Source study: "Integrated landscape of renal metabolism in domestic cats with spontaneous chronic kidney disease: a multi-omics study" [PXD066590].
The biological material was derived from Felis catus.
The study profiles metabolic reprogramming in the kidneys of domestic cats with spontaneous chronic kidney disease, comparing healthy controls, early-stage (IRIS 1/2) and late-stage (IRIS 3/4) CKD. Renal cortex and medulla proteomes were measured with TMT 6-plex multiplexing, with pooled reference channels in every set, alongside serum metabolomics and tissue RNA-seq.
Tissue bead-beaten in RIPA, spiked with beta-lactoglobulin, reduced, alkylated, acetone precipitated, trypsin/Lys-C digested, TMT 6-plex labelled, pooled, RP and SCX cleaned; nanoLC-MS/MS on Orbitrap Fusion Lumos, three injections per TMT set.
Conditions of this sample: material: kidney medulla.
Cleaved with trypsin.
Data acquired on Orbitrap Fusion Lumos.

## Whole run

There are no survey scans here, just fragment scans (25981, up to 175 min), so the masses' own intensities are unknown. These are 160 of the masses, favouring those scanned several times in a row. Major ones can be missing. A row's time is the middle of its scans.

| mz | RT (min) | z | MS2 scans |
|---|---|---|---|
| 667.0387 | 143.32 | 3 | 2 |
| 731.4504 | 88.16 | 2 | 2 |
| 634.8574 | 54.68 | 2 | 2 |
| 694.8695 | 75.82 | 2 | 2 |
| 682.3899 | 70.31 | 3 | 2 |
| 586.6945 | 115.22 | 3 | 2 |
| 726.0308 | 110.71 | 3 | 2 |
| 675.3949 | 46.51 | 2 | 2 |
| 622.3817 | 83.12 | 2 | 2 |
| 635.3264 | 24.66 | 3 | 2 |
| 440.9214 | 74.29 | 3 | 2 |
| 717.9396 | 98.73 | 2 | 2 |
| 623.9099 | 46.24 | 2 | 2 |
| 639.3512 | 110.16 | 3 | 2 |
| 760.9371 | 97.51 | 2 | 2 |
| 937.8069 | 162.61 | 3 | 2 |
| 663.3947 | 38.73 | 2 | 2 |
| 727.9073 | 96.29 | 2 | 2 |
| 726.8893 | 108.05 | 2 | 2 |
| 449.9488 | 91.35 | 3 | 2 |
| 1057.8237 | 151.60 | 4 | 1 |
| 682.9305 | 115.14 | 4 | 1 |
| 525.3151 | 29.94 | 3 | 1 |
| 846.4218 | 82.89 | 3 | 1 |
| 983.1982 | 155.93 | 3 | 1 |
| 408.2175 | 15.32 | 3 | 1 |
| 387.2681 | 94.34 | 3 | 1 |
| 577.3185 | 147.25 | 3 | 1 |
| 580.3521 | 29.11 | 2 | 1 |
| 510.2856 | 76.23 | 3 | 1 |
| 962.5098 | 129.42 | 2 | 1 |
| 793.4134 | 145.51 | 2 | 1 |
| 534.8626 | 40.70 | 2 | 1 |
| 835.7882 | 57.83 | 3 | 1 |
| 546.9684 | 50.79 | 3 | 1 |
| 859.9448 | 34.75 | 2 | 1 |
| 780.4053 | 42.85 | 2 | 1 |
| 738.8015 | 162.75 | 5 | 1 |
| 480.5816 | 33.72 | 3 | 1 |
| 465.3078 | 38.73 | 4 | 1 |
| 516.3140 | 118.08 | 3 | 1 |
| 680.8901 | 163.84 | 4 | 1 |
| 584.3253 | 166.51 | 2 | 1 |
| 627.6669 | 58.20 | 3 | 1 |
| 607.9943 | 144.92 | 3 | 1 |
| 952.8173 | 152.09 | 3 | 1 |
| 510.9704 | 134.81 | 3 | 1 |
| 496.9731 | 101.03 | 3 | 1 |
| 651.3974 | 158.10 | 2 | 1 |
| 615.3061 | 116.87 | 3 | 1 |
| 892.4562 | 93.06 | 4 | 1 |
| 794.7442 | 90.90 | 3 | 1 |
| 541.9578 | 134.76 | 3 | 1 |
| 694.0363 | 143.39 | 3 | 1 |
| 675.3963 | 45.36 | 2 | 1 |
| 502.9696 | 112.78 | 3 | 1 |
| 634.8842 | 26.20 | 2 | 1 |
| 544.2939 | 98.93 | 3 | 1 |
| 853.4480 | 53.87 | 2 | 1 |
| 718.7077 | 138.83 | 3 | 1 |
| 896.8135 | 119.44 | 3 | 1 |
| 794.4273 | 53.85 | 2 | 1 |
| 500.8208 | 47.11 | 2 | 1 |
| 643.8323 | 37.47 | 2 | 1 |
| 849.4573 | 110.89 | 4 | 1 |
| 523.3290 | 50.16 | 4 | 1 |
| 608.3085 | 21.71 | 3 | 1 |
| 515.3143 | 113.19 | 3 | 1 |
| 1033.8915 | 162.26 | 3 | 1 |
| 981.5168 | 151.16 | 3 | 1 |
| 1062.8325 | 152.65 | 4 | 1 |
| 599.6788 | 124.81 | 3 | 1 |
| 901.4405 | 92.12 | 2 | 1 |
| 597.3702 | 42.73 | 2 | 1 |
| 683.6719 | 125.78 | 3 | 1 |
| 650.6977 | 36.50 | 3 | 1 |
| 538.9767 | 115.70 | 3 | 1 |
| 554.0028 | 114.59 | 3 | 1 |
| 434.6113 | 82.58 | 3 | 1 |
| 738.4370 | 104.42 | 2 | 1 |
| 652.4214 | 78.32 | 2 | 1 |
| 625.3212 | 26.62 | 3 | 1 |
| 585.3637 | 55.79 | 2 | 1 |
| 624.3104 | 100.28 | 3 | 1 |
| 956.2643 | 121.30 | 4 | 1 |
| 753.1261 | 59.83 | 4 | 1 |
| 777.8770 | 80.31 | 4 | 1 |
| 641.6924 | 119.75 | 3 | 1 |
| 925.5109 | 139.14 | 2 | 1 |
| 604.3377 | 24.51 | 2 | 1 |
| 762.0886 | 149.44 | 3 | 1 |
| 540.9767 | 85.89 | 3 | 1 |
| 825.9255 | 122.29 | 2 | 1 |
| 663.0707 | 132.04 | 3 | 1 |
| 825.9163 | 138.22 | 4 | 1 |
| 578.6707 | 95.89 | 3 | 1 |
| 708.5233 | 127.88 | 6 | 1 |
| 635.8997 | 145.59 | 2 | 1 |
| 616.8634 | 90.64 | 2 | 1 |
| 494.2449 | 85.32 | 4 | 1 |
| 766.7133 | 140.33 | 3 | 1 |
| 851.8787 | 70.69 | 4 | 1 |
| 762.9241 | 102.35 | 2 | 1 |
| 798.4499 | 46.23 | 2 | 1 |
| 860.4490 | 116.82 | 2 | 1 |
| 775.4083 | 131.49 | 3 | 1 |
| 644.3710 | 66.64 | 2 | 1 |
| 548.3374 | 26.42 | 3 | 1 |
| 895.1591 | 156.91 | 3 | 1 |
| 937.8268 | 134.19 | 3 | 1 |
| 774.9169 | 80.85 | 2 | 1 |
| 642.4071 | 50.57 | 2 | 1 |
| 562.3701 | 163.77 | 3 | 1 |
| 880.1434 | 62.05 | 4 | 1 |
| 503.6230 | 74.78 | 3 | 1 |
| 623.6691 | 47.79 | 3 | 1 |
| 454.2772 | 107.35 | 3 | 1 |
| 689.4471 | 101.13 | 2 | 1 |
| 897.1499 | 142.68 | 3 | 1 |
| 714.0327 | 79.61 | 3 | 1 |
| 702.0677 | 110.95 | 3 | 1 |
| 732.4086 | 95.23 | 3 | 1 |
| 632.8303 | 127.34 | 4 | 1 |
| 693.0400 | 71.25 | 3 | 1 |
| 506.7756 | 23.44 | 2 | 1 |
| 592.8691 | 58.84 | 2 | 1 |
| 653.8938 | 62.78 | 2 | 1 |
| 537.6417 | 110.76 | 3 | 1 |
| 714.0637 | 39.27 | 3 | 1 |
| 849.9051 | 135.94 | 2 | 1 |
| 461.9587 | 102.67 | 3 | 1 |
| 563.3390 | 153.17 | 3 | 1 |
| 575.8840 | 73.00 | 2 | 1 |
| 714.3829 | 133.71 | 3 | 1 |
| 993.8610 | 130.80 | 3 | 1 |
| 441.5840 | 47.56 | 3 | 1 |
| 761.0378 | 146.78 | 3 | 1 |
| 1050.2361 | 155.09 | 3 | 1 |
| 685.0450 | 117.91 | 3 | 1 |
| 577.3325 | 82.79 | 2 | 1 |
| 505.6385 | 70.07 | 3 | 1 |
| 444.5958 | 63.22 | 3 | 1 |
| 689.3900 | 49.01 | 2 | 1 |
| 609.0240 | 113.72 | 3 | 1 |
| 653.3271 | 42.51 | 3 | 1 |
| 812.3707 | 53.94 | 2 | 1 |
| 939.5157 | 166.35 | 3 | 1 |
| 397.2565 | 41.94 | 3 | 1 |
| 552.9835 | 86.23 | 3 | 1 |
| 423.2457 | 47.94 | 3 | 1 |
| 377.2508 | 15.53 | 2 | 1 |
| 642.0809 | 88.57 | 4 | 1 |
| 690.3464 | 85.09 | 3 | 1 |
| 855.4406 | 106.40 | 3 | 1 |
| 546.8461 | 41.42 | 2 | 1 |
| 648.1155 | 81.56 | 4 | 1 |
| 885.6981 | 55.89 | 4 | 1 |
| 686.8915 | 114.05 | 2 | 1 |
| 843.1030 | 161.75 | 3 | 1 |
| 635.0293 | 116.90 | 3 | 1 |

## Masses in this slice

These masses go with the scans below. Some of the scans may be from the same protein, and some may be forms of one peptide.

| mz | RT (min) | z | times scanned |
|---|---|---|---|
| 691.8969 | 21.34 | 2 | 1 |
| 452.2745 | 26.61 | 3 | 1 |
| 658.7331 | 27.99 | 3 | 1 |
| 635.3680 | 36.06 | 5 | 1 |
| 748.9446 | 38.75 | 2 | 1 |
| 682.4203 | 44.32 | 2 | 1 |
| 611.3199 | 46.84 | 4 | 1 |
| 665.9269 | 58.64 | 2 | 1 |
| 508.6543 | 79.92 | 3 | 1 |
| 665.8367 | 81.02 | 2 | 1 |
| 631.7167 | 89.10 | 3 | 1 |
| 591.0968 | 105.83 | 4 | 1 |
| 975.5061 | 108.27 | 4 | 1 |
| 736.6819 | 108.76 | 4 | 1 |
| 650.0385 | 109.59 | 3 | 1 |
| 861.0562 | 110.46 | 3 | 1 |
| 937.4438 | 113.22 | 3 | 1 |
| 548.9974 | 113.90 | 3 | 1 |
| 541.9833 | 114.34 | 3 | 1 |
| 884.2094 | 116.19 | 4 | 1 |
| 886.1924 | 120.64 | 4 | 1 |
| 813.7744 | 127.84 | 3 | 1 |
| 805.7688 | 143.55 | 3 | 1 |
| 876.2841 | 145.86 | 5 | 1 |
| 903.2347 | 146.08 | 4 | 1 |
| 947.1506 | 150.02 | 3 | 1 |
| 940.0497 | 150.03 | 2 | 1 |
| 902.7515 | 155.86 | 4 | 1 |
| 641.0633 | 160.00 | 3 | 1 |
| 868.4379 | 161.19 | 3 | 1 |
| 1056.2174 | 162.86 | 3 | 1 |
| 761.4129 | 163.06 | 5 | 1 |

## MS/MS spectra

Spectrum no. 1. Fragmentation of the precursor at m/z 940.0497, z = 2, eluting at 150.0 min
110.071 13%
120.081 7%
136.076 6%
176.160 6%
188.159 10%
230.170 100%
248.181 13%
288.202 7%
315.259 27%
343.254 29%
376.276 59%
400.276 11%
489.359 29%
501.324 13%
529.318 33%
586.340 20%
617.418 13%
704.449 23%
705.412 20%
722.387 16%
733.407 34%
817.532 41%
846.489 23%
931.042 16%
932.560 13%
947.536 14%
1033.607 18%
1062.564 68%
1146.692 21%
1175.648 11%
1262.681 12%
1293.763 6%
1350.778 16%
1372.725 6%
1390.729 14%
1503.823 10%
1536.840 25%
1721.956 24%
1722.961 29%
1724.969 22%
Peak assignments: 376.28 = y1 +K(+229.16), 489.36 = y2 +L, 617.42 = y3 +Q, 704.45 = y4 +S, 817.53 = y5 +L, 932.56 = y6 +D, 1033.61 = y7 +T, 1146.69 = y8 +L, 1293.76 = y9 +F, 1350.78 = y10 +G, 1536.84 = y12 +GE, 343.25 = b1 +(+229.16)-I, 400.28 = b2 +G, 529.32 = b3 +E, 586.34 = b4 +G, 733.41 = b5 +F, 846.49 = b6 +L, 947.54 = b7 +T, 1062.56 = b8 +D, 1175.65 = b9 +L, 1262.68 = b10 +S, 1390.73 = b11 +Q, 1503.82 = b12 +L, 1372.73 = b11-H2O, 315.26 = a1, 501.32 = a3, 705.41 = a5, 931.04 = prec-H2O++, 120.08 = imm F, 230.17 = cleaved tag
Candidate: (+229.16)-IGEGFLTDLSQLK(+229.16)
Estimated confidence: very strong, 99%
From: Alpha-1,4 glucan phosphorylase (PYGL, A0ABI7VWS2)

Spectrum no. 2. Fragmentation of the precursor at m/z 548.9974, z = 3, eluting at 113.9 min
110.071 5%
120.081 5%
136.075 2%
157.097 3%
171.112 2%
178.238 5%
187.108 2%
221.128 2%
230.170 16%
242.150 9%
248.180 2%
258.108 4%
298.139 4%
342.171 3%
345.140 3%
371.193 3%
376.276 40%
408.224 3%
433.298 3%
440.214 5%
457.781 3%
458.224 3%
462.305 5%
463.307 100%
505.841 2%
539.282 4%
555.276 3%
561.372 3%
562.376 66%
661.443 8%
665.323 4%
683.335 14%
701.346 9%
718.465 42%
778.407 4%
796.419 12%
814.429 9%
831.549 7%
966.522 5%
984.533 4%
Peak assignments: 376.28 = y1 +K(+229.16), 463.31 = y2 +S, 562.38 = y3 +V, 661.44 = y4 +V, 718.47 = y5 +G, 831.55 = y6 +I, 242.15 = b2 +IQ, 371.19 = b3 +E, 458.22 = b4 +S, 701.35 = b7 +VGS, 814.43 = b8 +I, 984.53 = b10 +IG, 440.21 = b4-H2O, 539.28 = b5-H2O, 683.34 = b7-H2O, 796.42 = b8-H2O, 966.52 = b10-H2O, 157.10 = internal VG, 171.11 = internal IG, 187.11 = internal SV, 258.11 = internal QE, 345.14 = internal QES, 230.17 = cleaved tag
Candidate: IQESVGSIIGVVSK(+229.16)
Estimated confidence: very strong, 99%
From: Hydroxysteroid 17-beta dehydrogenase 4 (HSD17B4, A0ABI7YJV5)

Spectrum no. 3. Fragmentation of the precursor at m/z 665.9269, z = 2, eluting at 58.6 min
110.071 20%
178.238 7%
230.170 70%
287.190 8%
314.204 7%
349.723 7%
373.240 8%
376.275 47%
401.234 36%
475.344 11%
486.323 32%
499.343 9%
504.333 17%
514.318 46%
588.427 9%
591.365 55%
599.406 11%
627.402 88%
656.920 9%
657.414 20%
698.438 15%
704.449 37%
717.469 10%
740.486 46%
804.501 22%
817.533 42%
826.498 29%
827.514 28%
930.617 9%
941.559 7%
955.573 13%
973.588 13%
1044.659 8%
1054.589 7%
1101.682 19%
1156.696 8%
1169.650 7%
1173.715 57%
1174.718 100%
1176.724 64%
Peak assignments: 376.28 = y1 +K(+229.16), 504.33 = y2 +Q, 591.37 = y3 +S, 704.45 = y4 +L, 817.53 = y5 +L, 930.62 = y6 +I, 1044.66 = y7 +N, 287.19 = b1 +(+229.16)-G, 401.23 = b2 +N, 514.32 = b3 +I, 627.40 = b4 +L, 740.49 = b5 +L, 827.51 = b6 +S, 955.57 = b7 +Q, 373.24 = a2, 486.32 = a3, 599.41 = a4, 656.92 = prec-H2O++, 657.41 = prec-NH3++, 314.20 = internal LLS, 230.17 = cleaved tag
Candidate: (+229.16)-GNILLSQK(+229.16)
Estimated confidence: very strong, 99%
From: Hydroxysteroid 17-beta dehydrogenase 4 (HSD17B4, A0ABI7YJV5)
Probable second peptide in the scan: (+229.16)-VGLQAQPMHSELVK(+229.16) (3+), giving 475.34 = y2, 499.34 = b3, 588.43 = y3, 698.44 = b5, 717.47 = y4, 804.50 = y5, 826.50 = b6, 941.56 = y6, 1054.59 = b8, 1169.65 = y8

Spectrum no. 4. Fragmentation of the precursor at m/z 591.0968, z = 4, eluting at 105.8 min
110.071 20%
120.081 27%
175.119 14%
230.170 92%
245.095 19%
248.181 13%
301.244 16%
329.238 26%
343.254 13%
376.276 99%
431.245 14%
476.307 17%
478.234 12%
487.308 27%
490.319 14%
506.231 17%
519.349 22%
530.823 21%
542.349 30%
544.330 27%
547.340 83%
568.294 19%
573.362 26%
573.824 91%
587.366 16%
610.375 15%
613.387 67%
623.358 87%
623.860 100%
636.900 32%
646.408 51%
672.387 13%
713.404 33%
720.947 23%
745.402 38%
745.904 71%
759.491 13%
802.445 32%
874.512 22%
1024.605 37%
Peak assignments: 376.28 = y1 +K(+229.16), 490.32 = y2 +N, 547.34 = y3 +G, 646.41 = y4 +V, 759.49 = y5 +L, 329.24 = b1 +(+229.16)-V, 573.82 = b6++, 623.36 = b7++ +V, 745.40 = b9++ +PM(+15.99), 301.24 = a1, 230.17 = cleaved tag, 623.86 = b7++ 13C
Candidate: (+229.16)-VK(+229.16)DTEDVPM(+15.99)ILVGNK(+229.16)
Estimated confidence: very strong, 99%
From: a variant or close relative of small monomeric GTPase (RAP1B, A0ABI7WVY0)

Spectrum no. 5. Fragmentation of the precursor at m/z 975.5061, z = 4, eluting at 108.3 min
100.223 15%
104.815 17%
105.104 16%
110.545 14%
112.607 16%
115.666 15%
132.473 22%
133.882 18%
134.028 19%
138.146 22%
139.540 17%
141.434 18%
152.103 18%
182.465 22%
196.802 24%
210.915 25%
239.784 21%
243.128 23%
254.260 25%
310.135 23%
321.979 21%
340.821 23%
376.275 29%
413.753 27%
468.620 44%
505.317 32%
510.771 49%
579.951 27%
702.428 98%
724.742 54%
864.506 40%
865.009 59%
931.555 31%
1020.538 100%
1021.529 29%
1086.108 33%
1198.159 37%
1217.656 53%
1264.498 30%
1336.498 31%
Peak assignments: 376.28 = y1 +K(+229.16), 505.32 = y2 +E, 1020.54 = y7, 510.77 = y7++, 931.56 = b5, 702.43 = b7++ +K(+229.16)D, 468.62 = b7+++, 865.01 = b10++ +PID, 724.74 = b15+++, 1217.66 = b17++ +FD
Candidate: (+229.16)-K(+229.16)SAADK(+229.16)DPIDALSGDFDSC(+57.02)PTPTETSEK(+229.16)
Estimated confidence: strong, 90%
From: Calpastatin (CAST, A0ABI7WUM1)

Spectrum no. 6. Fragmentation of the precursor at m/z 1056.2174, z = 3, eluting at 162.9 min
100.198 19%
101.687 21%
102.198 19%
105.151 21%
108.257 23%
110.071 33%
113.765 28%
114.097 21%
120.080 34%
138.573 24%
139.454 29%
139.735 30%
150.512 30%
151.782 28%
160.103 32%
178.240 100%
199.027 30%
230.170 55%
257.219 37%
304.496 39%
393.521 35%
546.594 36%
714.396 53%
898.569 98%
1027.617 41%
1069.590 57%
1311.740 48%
Peak assignments: 898.57 = y8, 1027.62 = y9 +E, 1311.74 = y11 +HF, 714.40 = b4, 1069.59 = b7 +IQN, 110.07 = imm H, 120.08 = imm F, 230.17 = cleaved tag
Candidate: (+229.16)-NQLEIQNLQEDWDHFEPLLSSLLR
Estimated confidence: weak, 60%
From: Rhodanese domain-containing protein (PDPR, A0ABI7W0Z3), if the peptide is right

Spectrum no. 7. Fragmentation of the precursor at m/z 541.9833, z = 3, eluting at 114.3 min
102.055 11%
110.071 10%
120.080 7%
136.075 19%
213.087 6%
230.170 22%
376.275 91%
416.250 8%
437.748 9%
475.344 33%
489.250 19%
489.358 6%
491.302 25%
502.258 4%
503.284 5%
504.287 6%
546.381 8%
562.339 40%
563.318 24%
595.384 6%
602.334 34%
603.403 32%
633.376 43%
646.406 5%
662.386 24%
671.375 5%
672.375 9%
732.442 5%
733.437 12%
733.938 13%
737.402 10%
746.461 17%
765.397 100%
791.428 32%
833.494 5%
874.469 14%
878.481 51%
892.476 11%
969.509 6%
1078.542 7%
Peak assignments: 376.28 = y1 +K(+229.16), 491.30 = y2 +D, 562.34 = y3 +A, 633.38 = y4 +A, 746.46 = y5 +L, 489.25 = b3 +(+229.16)-SGD, 602.33 = b4 +L, 765.40 = b5 +Y, 878.48 = b6 +I, 737.40 = a5, 136.08 = imm Y, 230.17 = cleaved tag
Candidate: (+229.16)-SGDLYILAADK(+229.16)
Estimated confidence: very strong, 99%
From: isoleucine--tRNA ligase (IARS2, A0ABI7W322)
Probable second peptide in the scan: (+229.16)-WFVETEGAVK(+229.16) (3+), giving 475.34 = y2, 546.38 = y3, 563.32 = b2, 603.40 = y4, 662.39 = b3, 732.44 = y5, 791.43 = b4, 833.49 = y6, 892.48 = b5, 1078.54 = b7

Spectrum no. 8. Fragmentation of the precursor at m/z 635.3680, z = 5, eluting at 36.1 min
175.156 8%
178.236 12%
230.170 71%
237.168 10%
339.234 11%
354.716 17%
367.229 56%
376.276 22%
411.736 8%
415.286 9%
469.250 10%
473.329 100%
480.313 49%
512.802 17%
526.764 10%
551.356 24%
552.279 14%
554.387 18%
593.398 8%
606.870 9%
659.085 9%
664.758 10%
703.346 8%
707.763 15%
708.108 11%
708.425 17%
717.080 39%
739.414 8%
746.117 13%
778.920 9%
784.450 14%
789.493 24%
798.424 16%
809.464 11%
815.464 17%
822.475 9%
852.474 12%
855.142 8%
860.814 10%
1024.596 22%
Peak assignments: 376.28 = y1 +K(+229.16), 473.33 = y2 +P, 237.17 = y2++, 1024.60 = y7, 512.80 = y7++, 789.49 = y10++ +PVK(+229.16), 664.76 = y12+++ +GK(+229.16), 746.12 = y14+++ +DE, 784.45 = y15+++ +D, 860.81 = y17+++ +DN, 367.23 = b1 +(+229.16)-H, 480.31 = b2 +L, 593.40 = b3 +L, 708.43 = b4 +D, 354.72 = b4++, 822.48 = b5 +N, 411.74 = b5++, 469.25 = b6++ +D, 526.76 = b7++ +D, 798.42 = b10++ +EGK(+229.16), 717.08 = b13+++ +PVK(+229.16), 815.46 = b16+++ +PPT, 339.23 = a1, 415.29 = internal GK(+229.16), 552.28 = internal PPTQQ, 554.39 = internal K(+229.16)PV, 230.17 = cleaved tag
Candidate: (+229.16)-HLLDNDDEGK(+229.16)PVK(+229.16)PPTQQPK(+229.16)
Estimated confidence: very strong, 99%
From: Calpastatin (CAST, A0ABI7WUM1)

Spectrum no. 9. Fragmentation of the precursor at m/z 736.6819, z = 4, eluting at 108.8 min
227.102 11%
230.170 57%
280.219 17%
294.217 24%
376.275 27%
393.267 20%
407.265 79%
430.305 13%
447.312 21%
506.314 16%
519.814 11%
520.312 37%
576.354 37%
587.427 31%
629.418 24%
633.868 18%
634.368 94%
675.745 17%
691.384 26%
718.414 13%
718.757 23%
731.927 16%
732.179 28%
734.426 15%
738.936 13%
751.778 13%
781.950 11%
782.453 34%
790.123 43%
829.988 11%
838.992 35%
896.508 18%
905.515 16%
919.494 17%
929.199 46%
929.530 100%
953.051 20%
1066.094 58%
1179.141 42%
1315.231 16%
Peak assignments: 376.28 = y1 +K(+229.16), 447.31 = y2 +A, 576.35 = y3 +E, 691.38 = y4 +D, 919.49 = y6 +EV, 738.94 = y9++ +SIK(+229.16), 782.45 = y10++ +S, 838.99 = y11++ +L, 896.51 = y12++ +D, 953.05 = y13++ +L, 1066.09 = y15++ +PE, 1179.14 = y17++ +PE, 587.43 = b1 +(+229.16)-K(+229.16), 294.22 = b1++, 407.27 = b3++ +PE, 520.31 = b5++ +PE, 634.37 = b7++ +LD, 734.43 = b9++ +LS, 675.75 = b12+++ +SIK(+229.16), 718.76 = b13+++ +E, 751.78 = b14+++ +V, 790.12 = b15+++ +D, 829.99 = y11-H2O++, 732.18 = prec-H2O++++, 227.10 = internal PE, 230.17 = cleaved tag
Candidate: (+229.16)-K(+229.16)PEPELDLSSIK(+229.16)EVDEAK(+229.16)
Estimated confidence: very strong, 99%
From: Calpastatin (CAST, A0ABI7WUM1)

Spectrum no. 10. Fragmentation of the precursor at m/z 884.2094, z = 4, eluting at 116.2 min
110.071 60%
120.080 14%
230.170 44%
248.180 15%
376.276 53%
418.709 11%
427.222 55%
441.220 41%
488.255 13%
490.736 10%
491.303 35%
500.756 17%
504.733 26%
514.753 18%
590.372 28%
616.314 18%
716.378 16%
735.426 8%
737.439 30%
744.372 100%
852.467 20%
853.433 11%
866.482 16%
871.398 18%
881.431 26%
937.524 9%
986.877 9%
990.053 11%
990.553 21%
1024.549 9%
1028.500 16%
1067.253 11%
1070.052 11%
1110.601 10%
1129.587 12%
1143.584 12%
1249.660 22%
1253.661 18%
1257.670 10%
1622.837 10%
Peak assignments: 376.28 = y1 +K(+229.16), 491.30 = y2 +D, 590.37 = y3 +V, 737.44 = y4 +F, 866.48 = y5 +E, 937.52 = y6 +A, 1024.55 = y7 +S, 1249.66 = y10 +PGA, 990.05 = y14++, 1253.66 = y19++, 488.26 = b2 +(+229.16)-Q(+0.98)E, 616.31 = b3 +Q, 744.37 = b4 +Q, 881.43 = b5 +H, 441.22 = b5++, 1028.50 = b6 +F, 514.75 = b6++, 716.38 = a4, 853.43 = a5, 110.07 = imm H, 120.08 = imm F, 230.17 = cleaved tag, 990.55 = y14++ 13C
Candidate: (+229.16)-Q(+0.98)EQQHFPSLDDK(+229.16)PQFPGASAEFVDK(+229.16)
Estimated confidence: very strong, 98%
From: 2-oxoisovalerate dehydrogenase subunit alpha (TMEM91, A0ABI7XAC1)

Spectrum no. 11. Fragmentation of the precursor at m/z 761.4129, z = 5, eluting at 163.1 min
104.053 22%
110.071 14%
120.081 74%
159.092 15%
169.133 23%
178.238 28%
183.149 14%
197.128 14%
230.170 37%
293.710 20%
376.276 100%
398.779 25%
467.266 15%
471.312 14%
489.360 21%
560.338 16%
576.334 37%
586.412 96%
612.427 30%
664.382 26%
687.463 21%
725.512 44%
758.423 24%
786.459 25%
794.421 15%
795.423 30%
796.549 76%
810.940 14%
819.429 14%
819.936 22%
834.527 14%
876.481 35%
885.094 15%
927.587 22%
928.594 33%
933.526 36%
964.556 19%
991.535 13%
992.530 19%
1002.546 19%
Peak assignments: none
Candidate: none found

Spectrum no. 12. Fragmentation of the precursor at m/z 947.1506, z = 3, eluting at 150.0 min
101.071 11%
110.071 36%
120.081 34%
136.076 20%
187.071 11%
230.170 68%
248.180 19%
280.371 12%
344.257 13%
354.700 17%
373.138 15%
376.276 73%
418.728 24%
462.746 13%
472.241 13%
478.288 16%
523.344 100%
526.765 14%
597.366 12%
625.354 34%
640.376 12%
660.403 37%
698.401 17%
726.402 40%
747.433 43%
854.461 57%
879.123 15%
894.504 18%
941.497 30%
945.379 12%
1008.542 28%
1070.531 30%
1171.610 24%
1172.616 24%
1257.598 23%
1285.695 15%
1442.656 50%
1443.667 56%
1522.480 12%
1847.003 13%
Peak assignments: 376.28 = y1 +K(+229.16), 523.34 = y2 +F, 660.40 = y3 +H, 747.43 = y4 +S, 894.50 = y5 +F, 1008.54 = y6 +N, 1171.61 = y7 +Y, 478.29 = b2 +(+229.16)-FT, 625.35 = b3 +F, 726.40 = b4 +T, 854.46 = b5 +Q, 941.50 = b6 +S, 1070.53 = b7 +E, 1442.66 = b11, 187.07 = internal AD, 373.14 = internal ADAD, 101.07 = imm Q, 110.07 = imm H, 120.08 = imm F, 136.08 = imm Y, 230.17 = cleaved tag, 1172.62 = y7 13C, 1443.67 = b11 13C
Candidate: (+229.16)-FTFTQSEADADILYNFSHFK(+229.16)
Estimated confidence: very strong, 99%
From: Tubulin--tyrosine ligase-like protein 12 SET-like domain-containing protein (TTLL12, A0ABI7ZRJ5)

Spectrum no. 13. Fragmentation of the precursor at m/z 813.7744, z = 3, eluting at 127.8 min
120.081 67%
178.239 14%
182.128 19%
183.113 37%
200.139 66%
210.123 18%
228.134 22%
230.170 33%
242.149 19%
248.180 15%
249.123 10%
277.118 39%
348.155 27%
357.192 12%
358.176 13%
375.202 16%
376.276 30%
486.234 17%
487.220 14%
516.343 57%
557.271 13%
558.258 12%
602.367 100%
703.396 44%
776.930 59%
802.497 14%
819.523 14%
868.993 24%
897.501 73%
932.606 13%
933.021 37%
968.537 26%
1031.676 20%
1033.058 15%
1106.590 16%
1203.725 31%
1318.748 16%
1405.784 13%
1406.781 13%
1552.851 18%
Peak assignments: 376.28 = y1 +K(+229.16), 819.52 = y5, 932.61 = y6 +L, 1031.68 = y7 +V, 516.34 = y7++, 1203.73 = y9 +GD, 602.37 = y9++, 1318.75 = y10 +D, 1405.78 = y11 +S, 703.40 = y11++, 1552.85 = y12 +F, 776.93 = y12++, 868.99 = y14++ +LA, 897.50 = y15++ +G, 933.02 = y16++ +A, 968.54 = y17++ +A, 1033.06 = y18++ +E, 1106.59 = y19++ +F, 228.13 = b2 +QV, 375.20 = b3 +F, 802.50 = y5-NH3, 210.12 = b2-H2O, 357.19 = b3-H2O, 358.18 = b3-NH3, 486.23 = b4-H2O, 487.22 = b4-NH3, 557.27 = b5-H2O, 558.26 = b5-NH3, 200.14 = a2, 242.15 = internal AGL, 249.12 = internal FE-CO, 277.12 = internal FE, 348.16 = internal FEA, 120.08 = imm F, 230.17 = cleaved tag, 1406.78 = y11 13C
Candidate: QVFEAAGLAFSDGDVLTSVRK(+229.16)
Estimated confidence: very strong, 99%
From: C4a anaphylatoxin (A0ABI7YU38)

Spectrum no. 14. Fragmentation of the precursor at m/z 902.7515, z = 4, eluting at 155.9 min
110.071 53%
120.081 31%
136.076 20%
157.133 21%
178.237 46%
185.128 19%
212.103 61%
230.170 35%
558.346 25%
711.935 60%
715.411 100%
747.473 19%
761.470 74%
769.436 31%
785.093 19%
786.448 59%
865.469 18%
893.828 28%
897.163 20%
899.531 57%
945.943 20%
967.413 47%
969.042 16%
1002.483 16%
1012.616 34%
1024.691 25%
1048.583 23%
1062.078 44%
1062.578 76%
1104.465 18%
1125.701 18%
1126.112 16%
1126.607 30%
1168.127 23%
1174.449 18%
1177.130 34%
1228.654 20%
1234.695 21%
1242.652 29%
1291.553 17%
Peak assignments: 715.41 = y7, 786.45 = y8 +A, 899.53 = y9 +L, 1012.62 = y10 +L, 1125.70 = y11 +I, 558.35 = b4, 769.44 = b7 +PGG, 711.94 = b13++, 761.47 = b14++ +V, 969.04 = b18++, 1062.08 = b20++ +GE, 1126.11 = b21++ +Q, 1168.13 = b22-NH3++, 157.13 = internal AL-CO, 185.13 = internal AL, 212.10 = internal PGG, 230.17 = cleaved tag, 1062.58 = b20++ 13C, 1126.61 = b21++ 13C
Candidate: (+229.16)-GALSPGGLASLLRVPTGC(+57.02)GEQTMILLAPTLAASR
Estimated confidence: strong, 90%
From: C4a anaphylatoxin (A0ABI7YU38)

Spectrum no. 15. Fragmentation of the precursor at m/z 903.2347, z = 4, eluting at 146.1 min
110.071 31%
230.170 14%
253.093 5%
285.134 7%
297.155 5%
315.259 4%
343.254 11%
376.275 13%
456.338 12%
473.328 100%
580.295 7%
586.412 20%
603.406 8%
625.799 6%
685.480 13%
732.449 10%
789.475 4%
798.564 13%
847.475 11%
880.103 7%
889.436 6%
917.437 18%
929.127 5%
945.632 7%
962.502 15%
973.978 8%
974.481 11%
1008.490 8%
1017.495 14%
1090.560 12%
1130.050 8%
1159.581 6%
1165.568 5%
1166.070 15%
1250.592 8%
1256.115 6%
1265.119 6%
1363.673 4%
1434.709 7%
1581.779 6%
Peak assignments: 376.28 = y1 +K(+229.16), 473.33 = y2 +P, 586.41 = y3 +I, 685.48 = y4 +V, 798.56 = y5 +L, 945.63 = y6 +F, 343.25 = b1 +(+229.16)-I, 456.34 = b2 +I, 603.41 = b3 +F, 732.45 = b4 +E, 847.48 = b5 +D, 962.50 = b6 +D, 1090.56 = b7 +Q, 1250.59 = b8 +C(+57.02), 1363.67 = b9 +L, 1434.71 = b10 +A, 1581.78 = b11 +F, 917.44 = b13++ +HD, 973.98 = b14++ +I, 1017.50 = b15++ +S, 1130.05 = b17++ +PQ, 1165.57 = b18++ +A, 1008.49 = b15-H2O++, 1256.12 = b20-NH3++, 315.26 = a1, 253.09 = internal HD, 285.13 = internal FH, 297.16 = internal PQA, 110.07 = imm H, 230.17 = cleaved tag, 974.48 = b14++ 13C, 1166.07 = b18++ 13C
Candidate: (+229.16)-IIFEDDQC(+57.02)LAFHDISPQAPTHFLVIPK(+229.16)
Estimated confidence: very strong, 99%
From: Histidine triad nucleotide binding protein 1 (HINT1, A0ABI7YBX7)

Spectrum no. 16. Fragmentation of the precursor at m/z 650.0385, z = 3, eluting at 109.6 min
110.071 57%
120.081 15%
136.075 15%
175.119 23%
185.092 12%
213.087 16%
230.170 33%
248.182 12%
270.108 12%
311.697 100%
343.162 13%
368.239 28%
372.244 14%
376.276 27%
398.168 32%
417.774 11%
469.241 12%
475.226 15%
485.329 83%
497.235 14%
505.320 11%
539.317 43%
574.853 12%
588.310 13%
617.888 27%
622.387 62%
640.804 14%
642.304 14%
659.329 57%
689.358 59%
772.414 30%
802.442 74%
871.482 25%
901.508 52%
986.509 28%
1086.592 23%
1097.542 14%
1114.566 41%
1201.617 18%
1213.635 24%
Peak assignments: 175.12 = y1 +R, 659.33 = y6, 772.41 = y7 +L, 871.48 = y8 +V, 986.51 = y9 +D, 1114.57 = y10 +Q, 1213.64 = y11 +V, 372.24 = b2 +(+229.16)-AA, 485.33 = b3 +L, 622.39 = b4 +H, 311.70 = b4++, 368.24 = b5++ +I, 417.77 = b6++ +V, 539.32 = b8++ +QD, 802.44 = b13++, 642.30 = y6-NH3, 1097.54 = y10-NH3, 343.16 = internal VQD, 110.07 = imm H, 230.17 = cleaved tag
Candidate: (+229.16)-AALHIVQDVLPGC(+57.02)AVR
Estimated confidence: very strong, 99%
From: Peptidoglycan recognition protein 2 (PGLYRP2, A0ABI8A178)

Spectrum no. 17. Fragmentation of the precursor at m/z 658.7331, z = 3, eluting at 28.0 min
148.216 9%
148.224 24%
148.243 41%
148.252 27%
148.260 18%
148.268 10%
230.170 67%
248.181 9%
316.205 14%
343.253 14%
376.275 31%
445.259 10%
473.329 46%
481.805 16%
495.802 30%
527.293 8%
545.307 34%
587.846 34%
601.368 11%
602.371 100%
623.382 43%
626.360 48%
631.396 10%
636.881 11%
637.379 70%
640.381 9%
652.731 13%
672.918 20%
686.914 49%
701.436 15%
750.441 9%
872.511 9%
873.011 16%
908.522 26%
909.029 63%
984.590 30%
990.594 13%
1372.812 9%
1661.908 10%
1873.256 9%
Peak assignments: 376.28 = y1 +K(+229.16), 602.37 = y3 +PE, 701.44 = y4 +V, 984.59 = y7 +PSV, 445.26 = b2 +(+229.16)-SQ, 990.59 = b5 +STK(+229.16), 495.80 = b5++, 587.85 = b7++ +PS, 637.38 = b8++ +V, 1372.81 = b9 +V, 686.91 = b9++, 652.73 = prec-H2O+++, 230.17 = cleaved tag
Candidate: (+229.16)-SQSTK(+229.16)PSVVPEK(+229.16)
Estimated confidence: very strong, 99%
From: Calpastatin (CAST, A0ABI7WUM1)

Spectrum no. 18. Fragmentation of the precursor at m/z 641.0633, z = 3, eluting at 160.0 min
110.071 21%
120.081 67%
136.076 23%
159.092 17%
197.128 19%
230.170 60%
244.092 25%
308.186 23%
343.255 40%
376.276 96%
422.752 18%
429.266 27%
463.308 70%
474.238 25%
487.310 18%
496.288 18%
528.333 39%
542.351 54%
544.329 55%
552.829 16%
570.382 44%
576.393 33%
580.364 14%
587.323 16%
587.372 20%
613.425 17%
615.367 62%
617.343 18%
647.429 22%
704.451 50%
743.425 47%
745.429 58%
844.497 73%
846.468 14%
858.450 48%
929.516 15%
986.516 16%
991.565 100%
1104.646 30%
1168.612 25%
Peak assignments: 376.28 = y1 +K(+229.16), 463.31 = y2 +S, 576.39 = y3 +I, 647.43 = y4 +A, 704.45 = y5 +G, 343.26 = b1 +(+229.16)-L, 745.43 = b5, 844.50 = b6 +V, 991.57 = b7 +F, 1104.65 = b8 +I, 580.36 = y9-NH3++, 120.08 = imm F, 230.17 = cleaved tag
Candidate: (+229.16)-LSSLDVFIIGAISK(+229.16)
Estimated confidence: very strong, 99%
From: Solute carrier family 25 member 17 (SLC25A17, A0ABI8ABR3)

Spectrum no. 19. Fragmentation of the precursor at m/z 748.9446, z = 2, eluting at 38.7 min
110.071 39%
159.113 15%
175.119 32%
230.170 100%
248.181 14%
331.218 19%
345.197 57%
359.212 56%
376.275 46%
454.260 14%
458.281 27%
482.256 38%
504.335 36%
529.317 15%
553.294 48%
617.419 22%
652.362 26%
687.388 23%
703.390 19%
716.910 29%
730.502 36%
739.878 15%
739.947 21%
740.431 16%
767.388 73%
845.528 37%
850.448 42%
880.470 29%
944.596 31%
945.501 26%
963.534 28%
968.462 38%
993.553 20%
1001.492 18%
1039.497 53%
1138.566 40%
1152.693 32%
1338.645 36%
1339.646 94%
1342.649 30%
Peak assignments: 376.28 = y1 +K(+229.16), 504.34 = y2 +Q, 617.42 = y3 +I, 730.50 = y4 +L, 845.53 = y5 +D, 944.60 = y6 +V, 1152.69 = y8 +HA, 345.20 = b1 +(+229.16)-D, 482.26 = b2 +H, 553.29 = b3 +A, 652.36 = b4 +V, 767.39 = b5 +D, 880.47 = b6 +L, 993.55 = b7 +I, 454.26 = a2, 739.95 = prec-H2O++, 740.43 = prec-NH3++, 110.07 = imm H, 230.17 = cleaved tag
Candidate: (+229.16)-DHAVDLIQK(+229.16)
Estimated confidence: very strong, 99%
From: C4a anaphylatoxin (A0ABI7YU38)
Probable second peptide in the scan: (+229.16)-EVAGTYLC(+57.02)QAR (2+), giving 175.12 = y1, 458.28 = b2, 529.32 = b3, 687.39 = b5, 850.45 = b6, 963.53 = b7, 968.46 = y8, 1039.50 = y9, 1138.57 = y10

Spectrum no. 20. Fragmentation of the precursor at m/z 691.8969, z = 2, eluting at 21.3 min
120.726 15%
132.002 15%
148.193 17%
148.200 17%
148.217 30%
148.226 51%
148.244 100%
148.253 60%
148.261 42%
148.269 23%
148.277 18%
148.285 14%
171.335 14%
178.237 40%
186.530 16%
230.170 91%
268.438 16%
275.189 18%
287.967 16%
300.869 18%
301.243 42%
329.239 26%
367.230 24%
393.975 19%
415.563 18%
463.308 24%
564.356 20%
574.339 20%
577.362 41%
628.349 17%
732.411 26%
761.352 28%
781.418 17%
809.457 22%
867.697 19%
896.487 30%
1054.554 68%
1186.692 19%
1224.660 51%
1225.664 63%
Peak assignments: 463.31 = y2 +SK(+229.16), 564.36 = y3 +T, 809.46 = y6 +SAS, 896.49 = y7 +S, 1054.55 = y9 +SA, 329.24 = b1 +(+229.16)-V, 574.34 = b4 +SAS, 732.41 = b6 +SA, 301.24 = a1, 230.17 = cleaved tag
Candidate: (+229.16)-VSASSASTSK(+229.16)
Estimated confidence: very strong, 99%
From: Calpastatin (CAST, A0ABI7WUM1)

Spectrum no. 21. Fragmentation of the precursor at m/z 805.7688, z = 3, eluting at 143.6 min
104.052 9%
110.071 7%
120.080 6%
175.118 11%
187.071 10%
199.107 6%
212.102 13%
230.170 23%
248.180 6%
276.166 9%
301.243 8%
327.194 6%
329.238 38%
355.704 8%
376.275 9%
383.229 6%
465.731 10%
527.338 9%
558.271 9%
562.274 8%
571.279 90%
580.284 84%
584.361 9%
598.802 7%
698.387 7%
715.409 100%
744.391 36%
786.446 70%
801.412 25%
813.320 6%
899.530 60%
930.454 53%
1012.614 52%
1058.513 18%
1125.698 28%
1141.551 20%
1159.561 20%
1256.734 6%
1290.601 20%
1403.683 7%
Against scan 14, the neutral mass is about 1192.69 Da lighter. The peaks in common include scan 14's y7, y8, y9, y10 and y11.
Peak assignments: 175.12 = y1 +R, 715.41 = y7, 786.45 = y8 +A, 899.53 = y9 +L, 1012.61 = y10 +L, 1125.70 = y11 +I, 1256.73 = y12 +M, 329.24 = b1 +(+229.16)-V, 527.34 = b3 +PT, 584.36 = b4 +G, 744.39 = b5 +C(+57.02), 801.41 = b6 +G, 930.45 = b7 +E, 1058.51 = b8 +Q, 1159.56 = b9 +T, 1290.60 = b10 +M, 1403.68 = b11 +I, 698.39 = y7-NH3, 1141.55 = b9-H2O, 301.24 = a1, 187.07 = internal GE, 199.11 = internal PT, 383.23 = internal LAPT, 104.05 = imm M, 230.17 = cleaved tag
Candidate: (+229.16)-VPTGC(+57.02)GEQTMILLAPTLAASR
Estimated confidence: very strong, 99%
From: C4a anaphylatoxin (A0ABI7YU38)

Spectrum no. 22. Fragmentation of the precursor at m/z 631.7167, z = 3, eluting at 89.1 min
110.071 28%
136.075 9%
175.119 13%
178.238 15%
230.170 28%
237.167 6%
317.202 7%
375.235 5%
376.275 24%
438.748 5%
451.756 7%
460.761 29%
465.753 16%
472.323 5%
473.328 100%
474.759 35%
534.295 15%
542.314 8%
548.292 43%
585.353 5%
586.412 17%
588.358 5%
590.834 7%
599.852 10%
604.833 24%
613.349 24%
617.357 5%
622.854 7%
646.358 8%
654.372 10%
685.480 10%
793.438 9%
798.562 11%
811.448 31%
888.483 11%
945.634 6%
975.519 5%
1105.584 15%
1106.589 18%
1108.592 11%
Relative to scan 15, this peptide measures about 1716.78 Da lighter. Shared peaks include that scan's y1, y2, y3, y4, y5 and y6.
Peak assignments: 376.28 = y1 +K(+229.16), 473.33 = y2 +P, 237.17 = y2++, 586.41 = y3 +I, 685.48 = y4 +V, 798.56 = y5 +L, 945.63 = y6 +F, 317.20 = b1 +(+229.16)-S, 542.31 = b3 +PQ, 613.35 = b4 +A, 811.45 = b6 +PT, 474.76 = b7++ +H, 548.29 = b8++ +F, 604.83 = b9++ +L, 654.37 = b10++ +V, 793.44 = b6-H2O, 465.75 = b7-H2O++, 585.35 = a4, 110.07 = imm H, 230.17 = cleaved tag
Candidate: (+229.16)-SPQAPTHFLVIPK(+229.16)
Estimated confidence: very strong, 99%
From: Histidine triad nucleotide binding protein 1 (HINT1, A0ABI7YBX7)

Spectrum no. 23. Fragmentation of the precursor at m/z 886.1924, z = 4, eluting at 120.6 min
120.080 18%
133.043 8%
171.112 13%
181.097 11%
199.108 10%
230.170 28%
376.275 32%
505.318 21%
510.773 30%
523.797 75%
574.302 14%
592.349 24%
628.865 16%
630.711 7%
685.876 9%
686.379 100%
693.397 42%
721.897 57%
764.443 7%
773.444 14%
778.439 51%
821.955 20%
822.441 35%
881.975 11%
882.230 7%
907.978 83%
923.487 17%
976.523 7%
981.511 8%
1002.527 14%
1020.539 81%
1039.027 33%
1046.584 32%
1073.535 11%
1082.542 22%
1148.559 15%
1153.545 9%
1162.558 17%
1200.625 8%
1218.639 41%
Compared with scan 5, this peptide measures about 357.25 Da lighter. Shared peaks include scan 5's y1, y2, y7 and y7++. Moved by the same mass, divided by the ion's charge: that scan's b5 to 574.30 (b4 here), b7++ to 523.80 (b6++ here), b10++ to 686.38 (b9++ here), b17++ to 1039.03 (b16++ here).
Peak assignments: 376.28 = y1 +K(+229.16), 505.32 = y2 +E, 592.35 = y3 +S, 693.40 = y4 +T, 822.44 = y5 +E, 923.49 = y6 +T, 1020.54 = y7 +P, 510.77 = y7++, 1218.64 = y9 +PT, 574.30 = b4, 1046.58 = b6 +K(+229.16)D, 523.80 = b6++, 628.87 = b8++ +PI, 686.38 = b9++ +D, 721.90 = b10++ +A, 778.44 = b11++ +L, 821.96 = b12++ +S, 907.98 = b14++ +GD, 981.51 = b15++ +F, 1039.03 = b16++ +D, 1082.54 = b17++ +S, 1162.56 = b18++ +C(+57.02), 1002.53 = y7-H2O, 1200.63 = y9-H2O, 1073.54 = b17-H2O++, 1153.55 = b18-H2O++, 171.11 = internal PT-CO, 181.10 = internal PT-H2O, 199.11 = internal PT, 120.08 = imm F, 133.04 = imm C(cam), 230.17 = cleaved tag
Candidate: (+229.16)-SAADK(+229.16)DPIDALSGDFDSC(+57.02)PTPTETSEK(+229.16)
Estimated confidence: very strong, 99%
From: Calpastatin (CAST, A0ABI7WUM1)

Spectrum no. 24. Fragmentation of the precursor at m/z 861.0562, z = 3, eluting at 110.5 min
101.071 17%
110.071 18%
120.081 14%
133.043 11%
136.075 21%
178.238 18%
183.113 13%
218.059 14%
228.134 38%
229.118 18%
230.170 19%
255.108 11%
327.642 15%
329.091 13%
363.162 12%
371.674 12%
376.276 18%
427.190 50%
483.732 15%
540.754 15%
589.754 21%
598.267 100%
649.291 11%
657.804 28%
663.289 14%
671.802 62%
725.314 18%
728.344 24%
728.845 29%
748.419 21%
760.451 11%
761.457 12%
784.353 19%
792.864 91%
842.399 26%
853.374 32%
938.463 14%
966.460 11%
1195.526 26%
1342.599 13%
Peak assignments: 327.64 = b5++, 725.31 = b6 +A, 363.16 = b6++, 853.37 = b7 +Q, 427.19 = b7++, 966.46 = b8 +L, 483.73 = b8++, 540.75 = b9++ +N, 1195.53 = b10 +D, 598.27 = b10++, 1342.60 = b11 +F, 671.80 = b11++, 728.34 = b12++ +L, 792.86 = b13++ +E, 842.40 = b14++ +V, 228.13 = y2-H2O, 229.12 = y2-NH3, 589.75 = b10-NH3++, 663.29 = b11-NH3++, 784.35 = b13-NH3++, 938.46 = a8, 218.06 = internal GC(+57.02), 101.07 = imm Q, 110.07 = imm H, 120.08 = imm F, 133.04 = imm C(cam), 136.08 = imm Y, 728.85 = b12++ 13C
Candidate: HREAC(+57.02)AQLNDFLEVYGSQGC(+57.02)QV
Estimated confidence: strong, 90%
From: C4a anaphylatoxin (A0ABI7YU38)

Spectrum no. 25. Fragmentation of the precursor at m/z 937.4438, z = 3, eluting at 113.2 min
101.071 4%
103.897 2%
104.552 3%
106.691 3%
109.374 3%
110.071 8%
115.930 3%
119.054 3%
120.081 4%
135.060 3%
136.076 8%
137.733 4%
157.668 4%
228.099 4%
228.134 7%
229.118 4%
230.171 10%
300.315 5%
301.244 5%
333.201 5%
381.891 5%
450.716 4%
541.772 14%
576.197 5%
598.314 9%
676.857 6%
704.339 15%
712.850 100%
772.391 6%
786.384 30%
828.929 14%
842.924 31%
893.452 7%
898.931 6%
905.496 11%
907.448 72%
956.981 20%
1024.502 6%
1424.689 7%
Against scan 24, this peptide measures about 229.16 Da heavier. Moved by the same mass, divided by the ion's charge: scan 24's b7++ to 541.77, b8++ to 598.31, b10 to 1424.69, b10++ to 712.85, b11++ to 786.38.
Peak assignments: 541.77 = b7++, 598.31 = b8++ +L, 1424.69 = b10 +ND, 712.85 = b10++, 786.38 = b11++ +F, 842.92 = b12++ +L, 907.45 = b13++ +E, 956.98 = b14++ +V, 228.13 = y2-H2O, 229.12 = y2-NH3, 704.34 = b10-NH3++, 898.93 = b13-NH3++, 101.07 = imm Q, 110.07 = imm H, 120.08 = imm F, 136.08 = imm Y, 230.17 = cleaved tag
Candidate: (+229.16)-HREAC(+57.02)AQLNDFLEVYGSQGC(+57.02)QV
Estimated confidence: strong, 90%
From: C4a anaphylatoxin (A0ABI7YU38)

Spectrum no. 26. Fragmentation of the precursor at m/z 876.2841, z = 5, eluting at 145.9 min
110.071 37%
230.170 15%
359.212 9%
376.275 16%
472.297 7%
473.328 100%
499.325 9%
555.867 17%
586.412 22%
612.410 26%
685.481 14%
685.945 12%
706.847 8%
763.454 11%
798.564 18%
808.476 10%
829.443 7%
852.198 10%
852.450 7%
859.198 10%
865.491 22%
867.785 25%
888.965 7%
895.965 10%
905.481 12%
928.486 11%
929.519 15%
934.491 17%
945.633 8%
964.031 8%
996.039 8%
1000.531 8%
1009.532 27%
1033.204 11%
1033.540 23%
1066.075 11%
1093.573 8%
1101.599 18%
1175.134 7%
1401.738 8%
Compared with scan 15, the neutral mass is about 767.47 Da heavier. Recurring here: that scan's y1, y2, y3, y4, y5 and y6.
Peak assignments: 376.28 = y1 +K(+229.16), 473.33 = y2 +P, 586.41 = y3 +I, 685.48 = y4 +V, 798.56 = y5 +L, 945.63 = y6 +F, 359.21 = b1 +(+229.16)-E, 472.30 = b2 +I, 499.33 = b5++ +PAK(+229.16), 555.87 = b6++ +I, 612.41 = b7++ +I, 685.95 = b8++ +F, 865.49 = b11++ +EDD, 929.52 = b12++ +Q, 1009.53 = b13++ +C(+57.02), 1066.08 = b14++ +L, 1101.60 = b15++ +A, 1175.13 = b16++ +F, 829.44 = b17+++ +H, 867.79 = b18+++ +D, 905.48 = b19+++ +I, 934.49 = b20+++ +S, 1033.20 = b23+++ +PQA, 1000.53 = b13-H2O++, 110.07 = imm H, 230.17 = cleaved tag, 1033.54 = b23+++ 13C
Candidate: (+229.16)-EIPAK(+229.16)IIFEDDQC(+57.02)LAFHDISPQAPTHFLVIPK(+229.16)
Estimated confidence: very strong, 99%
From: Histidine triad nucleotide binding protein 1 (HINT1, A0ABI7YBX7)

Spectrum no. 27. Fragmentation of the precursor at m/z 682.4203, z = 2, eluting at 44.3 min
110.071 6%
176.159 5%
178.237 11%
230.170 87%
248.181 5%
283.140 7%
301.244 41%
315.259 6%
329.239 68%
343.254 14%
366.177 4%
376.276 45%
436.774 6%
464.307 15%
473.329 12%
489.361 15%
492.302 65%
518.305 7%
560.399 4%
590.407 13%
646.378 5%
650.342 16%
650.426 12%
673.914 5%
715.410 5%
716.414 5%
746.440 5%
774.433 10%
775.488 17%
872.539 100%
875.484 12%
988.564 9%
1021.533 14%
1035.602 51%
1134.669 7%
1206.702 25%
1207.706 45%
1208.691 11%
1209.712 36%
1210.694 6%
Peak assignments: 376.28 = y1 +K(+229.16), 489.36 = y2 +I, 590.41 = y3 +T, 775.49 = y5 +GQ, 872.54 = y6 +P, 436.77 = y6++, 1035.60 = y7 +Y, 518.31 = y7++, 329.24 = b1 +(+229.16)-V, 492.30 = b2 +Y, 646.38 = b4 +PG, 774.43 = b5 +Q, 875.48 = b6 +T, 988.56 = b7 +I, 301.24 = a1, 464.31 = a2, 746.44 = a5, 673.91 = prec-NH3++, 283.14 = internal PGQ, 230.17 = cleaved tag
Candidate: (+229.16)-VYPGQTIK(+229.16)
Estimated confidence: very strong, 99%
From: Hydroxysteroid 17-beta dehydrogenase 4 (HSD17B4, A0ABI7YJV5)

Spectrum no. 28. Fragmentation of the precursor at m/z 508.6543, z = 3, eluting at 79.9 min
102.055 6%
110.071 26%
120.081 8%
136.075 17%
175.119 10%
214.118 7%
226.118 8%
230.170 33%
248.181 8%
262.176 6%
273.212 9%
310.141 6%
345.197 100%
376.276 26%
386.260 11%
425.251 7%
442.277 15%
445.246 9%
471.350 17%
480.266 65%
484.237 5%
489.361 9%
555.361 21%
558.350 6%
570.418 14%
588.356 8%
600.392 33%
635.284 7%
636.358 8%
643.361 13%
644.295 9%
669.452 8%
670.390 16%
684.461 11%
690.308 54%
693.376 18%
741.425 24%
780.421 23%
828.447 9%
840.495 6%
Peak assignments: 175.12 = y1 +R, 442.28 = y4 +PGL, 555.36 = y5 +L, 670.39 = y6 +D, 741.43 = y7 +A, 840.50 = y8 +V, 471.35 = b2 +LK(+229.16), 570.42 = b3 +V, 684.46 = b4 +N, 425.25 = y4-NH3, 230.17 = cleaved tag
Candidate: LK(+229.16)VNVADLPGLR
Estimated confidence: very strong, 99%
From: C4a anaphylatoxin (A0ABI7YU38)

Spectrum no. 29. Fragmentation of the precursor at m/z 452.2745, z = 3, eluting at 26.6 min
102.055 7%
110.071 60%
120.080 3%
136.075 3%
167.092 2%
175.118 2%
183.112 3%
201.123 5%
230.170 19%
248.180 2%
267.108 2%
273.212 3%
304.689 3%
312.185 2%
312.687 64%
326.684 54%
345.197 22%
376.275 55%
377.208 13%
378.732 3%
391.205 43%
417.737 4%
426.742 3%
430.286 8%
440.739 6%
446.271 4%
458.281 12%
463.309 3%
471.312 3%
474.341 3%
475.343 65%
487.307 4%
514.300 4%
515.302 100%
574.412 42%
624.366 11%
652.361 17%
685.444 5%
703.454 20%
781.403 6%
Peak assignments: 376.28 = y1 +K(+229.16), 475.34 = y2 +V, 574.41 = y3 +V, 703.45 = y4 +E, 345.20 = b1 +(+229.16)-D, 458.28 = b2 +I, 515.30 = b3 +G, 652.36 = b4 +H, 326.68 = b4++, 781.40 = b5 +E, 391.21 = b5++, 440.74 = b6++ +V, 685.44 = y4-H2O, 430.29 = a2, 487.31 = a3, 624.37 = a4, 446.27 = prec-H2O+++, 267.11 = internal HE, 102.06 = imm E, 110.07 = imm H, 230.17 = cleaved tag
Candidate: (+229.16)-DIGHEVVK(+229.16)
Estimated confidence: very strong, 99%
From: Hydroxysteroid 17-beta dehydrogenase 4 (HSD17B4, A0ABI7YJV5)

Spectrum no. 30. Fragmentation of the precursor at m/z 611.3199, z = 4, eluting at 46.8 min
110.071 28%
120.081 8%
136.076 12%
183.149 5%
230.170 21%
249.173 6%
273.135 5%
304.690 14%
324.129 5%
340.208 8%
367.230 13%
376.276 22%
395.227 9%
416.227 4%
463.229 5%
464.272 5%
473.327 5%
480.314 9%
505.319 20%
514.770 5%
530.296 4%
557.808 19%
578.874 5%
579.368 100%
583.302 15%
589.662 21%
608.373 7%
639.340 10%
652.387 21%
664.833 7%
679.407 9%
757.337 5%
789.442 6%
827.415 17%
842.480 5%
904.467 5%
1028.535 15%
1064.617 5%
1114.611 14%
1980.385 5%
Peak assignments: 376.28 = y1 +K(+229.16), 505.32 = y2 +E, 652.39 = y3 +F, 789.44 = y4 +H, 395.23 = y4++, 904.47 = y5 +D, 1114.61 = y7 +PL, 557.81 = y7++, 639.34 = y8++ +Y, 367.23 = b1 +(+229.16)-H, 480.31 = b2 +L, 608.37 = b3 +Q, 304.69 = b3++, 679.41 = b4 +A, 340.21 = b4++, 842.48 = b5 +Y, 1028.54 = b7 +GE, 514.77 = b7++, 583.30 = b8++ +H, 664.83 = b9++ +Y, 827.42 = b12++ +PLD, 324.13 = internal GEH, 463.23 = internal PLDH, 110.07 = imm H, 120.08 = imm F, 136.08 = imm Y, 230.17 = cleaved tag
Candidate: (+229.16)-HLQAYGEHYPLDHFEK(+229.16)
Estimated confidence: very strong, 99%
From: 2-oxoisovalerate dehydrogenase subunit alpha (TMEM91, A0ABI7XAC1)

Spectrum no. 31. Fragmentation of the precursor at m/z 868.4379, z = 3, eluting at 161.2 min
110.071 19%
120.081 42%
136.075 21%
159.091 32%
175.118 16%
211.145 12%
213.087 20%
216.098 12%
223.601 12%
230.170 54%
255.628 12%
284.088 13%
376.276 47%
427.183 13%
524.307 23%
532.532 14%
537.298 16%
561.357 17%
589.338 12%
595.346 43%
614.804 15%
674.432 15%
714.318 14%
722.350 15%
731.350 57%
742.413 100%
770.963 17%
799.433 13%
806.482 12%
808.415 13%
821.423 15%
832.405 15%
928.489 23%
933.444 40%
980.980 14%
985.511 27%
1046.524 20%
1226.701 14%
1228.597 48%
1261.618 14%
Peak assignments: 175.12 = y1 +R, 731.35 = y6, 832.41 = y7 +T, 933.44 = y8 +T, 1046.52 = y9 +L, 1261.62 = y11 +NT, 524.31 = b2 +(+229.16)-FF, 595.35 = b3 +A, 742.41 = b4 +F, 928.49 = b5 +W, 985.51 = b6 +G, 1228.60 = b8 +QD, 714.32 = y6-NH3, 211.15 = internal PL, 216.10 = internal NT, 120.08 = imm F, 159.09 = imm W, 230.17 = cleaved tag
Candidate: (+229.16)-FFAFWGQDLNTLTTPLEC(+57.02)GR via the M+1 peak
Estimated confidence: very strong, 99%
From: Rhodanese domain-containing protein (PDPR, A0ABI7W0Z3)

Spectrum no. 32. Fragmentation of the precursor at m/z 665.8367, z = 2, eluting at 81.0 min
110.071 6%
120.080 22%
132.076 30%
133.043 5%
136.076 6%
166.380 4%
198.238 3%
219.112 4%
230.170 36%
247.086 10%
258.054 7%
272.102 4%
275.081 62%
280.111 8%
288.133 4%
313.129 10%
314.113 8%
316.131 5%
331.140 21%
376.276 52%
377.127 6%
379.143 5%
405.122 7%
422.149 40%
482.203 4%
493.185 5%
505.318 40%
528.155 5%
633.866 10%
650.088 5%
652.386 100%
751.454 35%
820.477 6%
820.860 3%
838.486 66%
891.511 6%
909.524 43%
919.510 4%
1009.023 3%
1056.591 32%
Peak assignments: 376.28 = y1 +K(+229.16), 505.32 = y2 +E, 652.39 = y3 +F, 751.45 = y4 +V, 838.49 = y5 +S, 909.52 = y6 +A, 1056.59 = y7 +F, 275.08 = b2 +NC(+57.02), 422.15 = b3 +F, 493.19 = b4 +A, 820.48 = y5-H2O, 891.51 = y6-H2O, 258.05 = b2-NH3, 405.12 = b3-NH3, 247.09 = a2, 219.11 = internal FA, 379.14 = internal C(+57.02)FA, 120.08 = imm F, 133.04 = imm C(cam), 230.17 = cleaved tag
Candidate: NC(+57.02)FASVFEK(+229.16)
Estimated confidence: very strong, 99%
From: Arp2/3 complex 34 kDa subunit (ARPC2, A0ABI7YXA9)

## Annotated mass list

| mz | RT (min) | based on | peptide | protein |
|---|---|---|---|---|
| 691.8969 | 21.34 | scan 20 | (+229.16)-VSASSASTSK(+229.16) | CAST |
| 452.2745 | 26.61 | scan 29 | (+229.16)-DIGHEVVK(+229.16) | HSD17B4 |
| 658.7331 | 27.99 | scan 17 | (+229.16)-SQSTK(+229.16)PSVVPEK(+229.16) | CAST |
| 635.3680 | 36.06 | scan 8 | (+229.16)-HLLDNDDEGK(+229.16)PVK(+229.16)PPTQQPK(+229.16) | CAST |
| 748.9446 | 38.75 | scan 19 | (+229.16)-DHAVDLIQK(+229.16) | C4a anaphylatoxin (A0ABI7YU38) |
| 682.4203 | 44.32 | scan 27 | (+229.16)-VYPGQTIK(+229.16) | HSD17B4 |
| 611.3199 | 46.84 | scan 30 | (+229.16)-HLQAYGEHYPLDHFEK(+229.16) | TMEM91 |
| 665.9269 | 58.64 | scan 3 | (+229.16)-GNILLSQK(+229.16) | HSD17B4 |
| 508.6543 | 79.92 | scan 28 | LK(+229.16)VNVADLPGLR | C4a anaphylatoxin (A0ABI7YU38) |
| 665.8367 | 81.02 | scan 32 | NC(+57.02)FASVFEK(+229.16) | ARPC2 |
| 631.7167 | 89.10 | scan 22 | (+229.16)-SPQAPTHFLVIPK(+229.16) | HINT1 |
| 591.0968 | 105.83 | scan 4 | (+229.16)-VK(+229.16)DTEDVPM(+15.99)ILVGNK(+229.16) | a variant or close relative of RAP1B |
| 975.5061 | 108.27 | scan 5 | (+229.16)-K(+229.16)SAADK(+229.16)DPIDALSGDFDSC(+57.02)PTPTETSEK(+229.16) | CAST |
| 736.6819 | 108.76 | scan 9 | (+229.16)-K(+229.16)PEPELDLSSIK(+229.16)EVDEAK(+229.16) | CAST |
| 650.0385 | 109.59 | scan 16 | (+229.16)-AALHIVQDVLPGC(+57.02)AVR | PGLYRP2 |
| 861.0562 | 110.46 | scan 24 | HREAC(+57.02)AQLNDFLEVYGSQGC(+57.02)QV | C4a anaphylatoxin (A0ABI7YU38) |
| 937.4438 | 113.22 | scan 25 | (+229.16)-HREAC(+57.02)AQLNDFLEVYGSQGC(+57.02)QV | C4a anaphylatoxin (A0ABI7YU38) |
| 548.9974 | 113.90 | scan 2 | IQESVGSIIGVVSK(+229.16) | HSD17B4 |
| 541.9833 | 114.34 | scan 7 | (+229.16)-SGDLYILAADK(+229.16) | IARS2 |
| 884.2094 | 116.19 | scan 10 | (+229.16)-Q(+0.98)EQQHFPSLDDK(+229.16)PQFPGASAEFVDK(+229.16) | TMEM91 |
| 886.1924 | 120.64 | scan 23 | (+229.16)-SAADK(+229.16)DPIDALSGDFDSC(+57.02)PTPTETSEK(+229.16) | CAST |
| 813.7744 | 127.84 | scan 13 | QVFEAAGLAFSDGDVLTSVRK(+229.16) | C4a anaphylatoxin (A0ABI7YU38) |
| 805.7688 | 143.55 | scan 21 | (+229.16)-VPTGC(+57.02)GEQTMILLAPTLAASR | C4a anaphylatoxin (A0ABI7YU38) |
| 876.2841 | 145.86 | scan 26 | (+229.16)-EIPAK(+229.16)IIFEDDQC(+57.02)LAFHDISPQAPTHFLVIPK(+229.16) | HINT1 |
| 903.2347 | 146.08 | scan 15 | (+229.16)-IIFEDDQC(+57.02)LAFHDISPQAPTHFLVIPK(+229.16) | HINT1 |
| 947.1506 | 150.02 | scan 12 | (+229.16)-FTFTQSEADADILYNFSHFK(+229.16) | TTLL12 |
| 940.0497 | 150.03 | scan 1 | (+229.16)-IGEGFLTDLSQLK(+229.16) | PYGL |
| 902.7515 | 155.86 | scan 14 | (+229.16)-GALSPGGLASLLRVPTGC(+57.02)GEQTMILLAPTLAASR | C4a anaphylatoxin (A0ABI7YU38) |
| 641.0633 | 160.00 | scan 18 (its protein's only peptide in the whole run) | (+229.16)-LSSLDVFIIGAISK(+229.16) | SLC25A17 (rests on one peptide) |
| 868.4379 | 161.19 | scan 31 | (+229.16)-FFAFWGQDLNTLTTPLEC(+57.02)GR via the M+1 peak | PDPR |
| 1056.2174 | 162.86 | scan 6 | (+229.16)-NQLEIQNLQEDWDHFEPLLSSLLR (uncertain) | PDPR, if the peptide is right |
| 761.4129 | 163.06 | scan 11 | unassigned | - |

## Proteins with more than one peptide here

- Scans 2, 3, 27 and 29: 4 peptides of Hydroxysteroid 17-beta dehydrogenase 4 (HSD17B4, A0ABI7YJV5). These scans cover residues 289-302, 568-575, 638-645 and 719-726 of its 737 residues.
- Scans 5, 8, 9, 17, 20 and 23: 6 peptides of Calpastatin (CAST, A0ABI7WUM1). These scans cover residues 71-80, 122-133, 387-404, 705-724 and 728-755 of its 799 residues.
- Scans 10 and 30: 2 peptides of 2-oxoisovalerate dehydrogenase subunit alpha (TMEM91, A0ABI7XAC1). These scans cover residues 139-163 and 529-544 of its 544 residues.
- Scans 13, 14, 19, 21, 24, 25 and 28: 6 peptides of C4a anaphylatoxin (A0ABI7YU38). These scans cover residues 431-442, 749-769, 1097-1130, 1147-1155 and 1827-1848 of its 1848 residues.
- Scans 15, 22 and 26: 3 peptides of Histidine triad nucleotide binding protein 1 (HINT1, A0ABI7YBX7). These scans cover residues 26-57 of its 126 residues.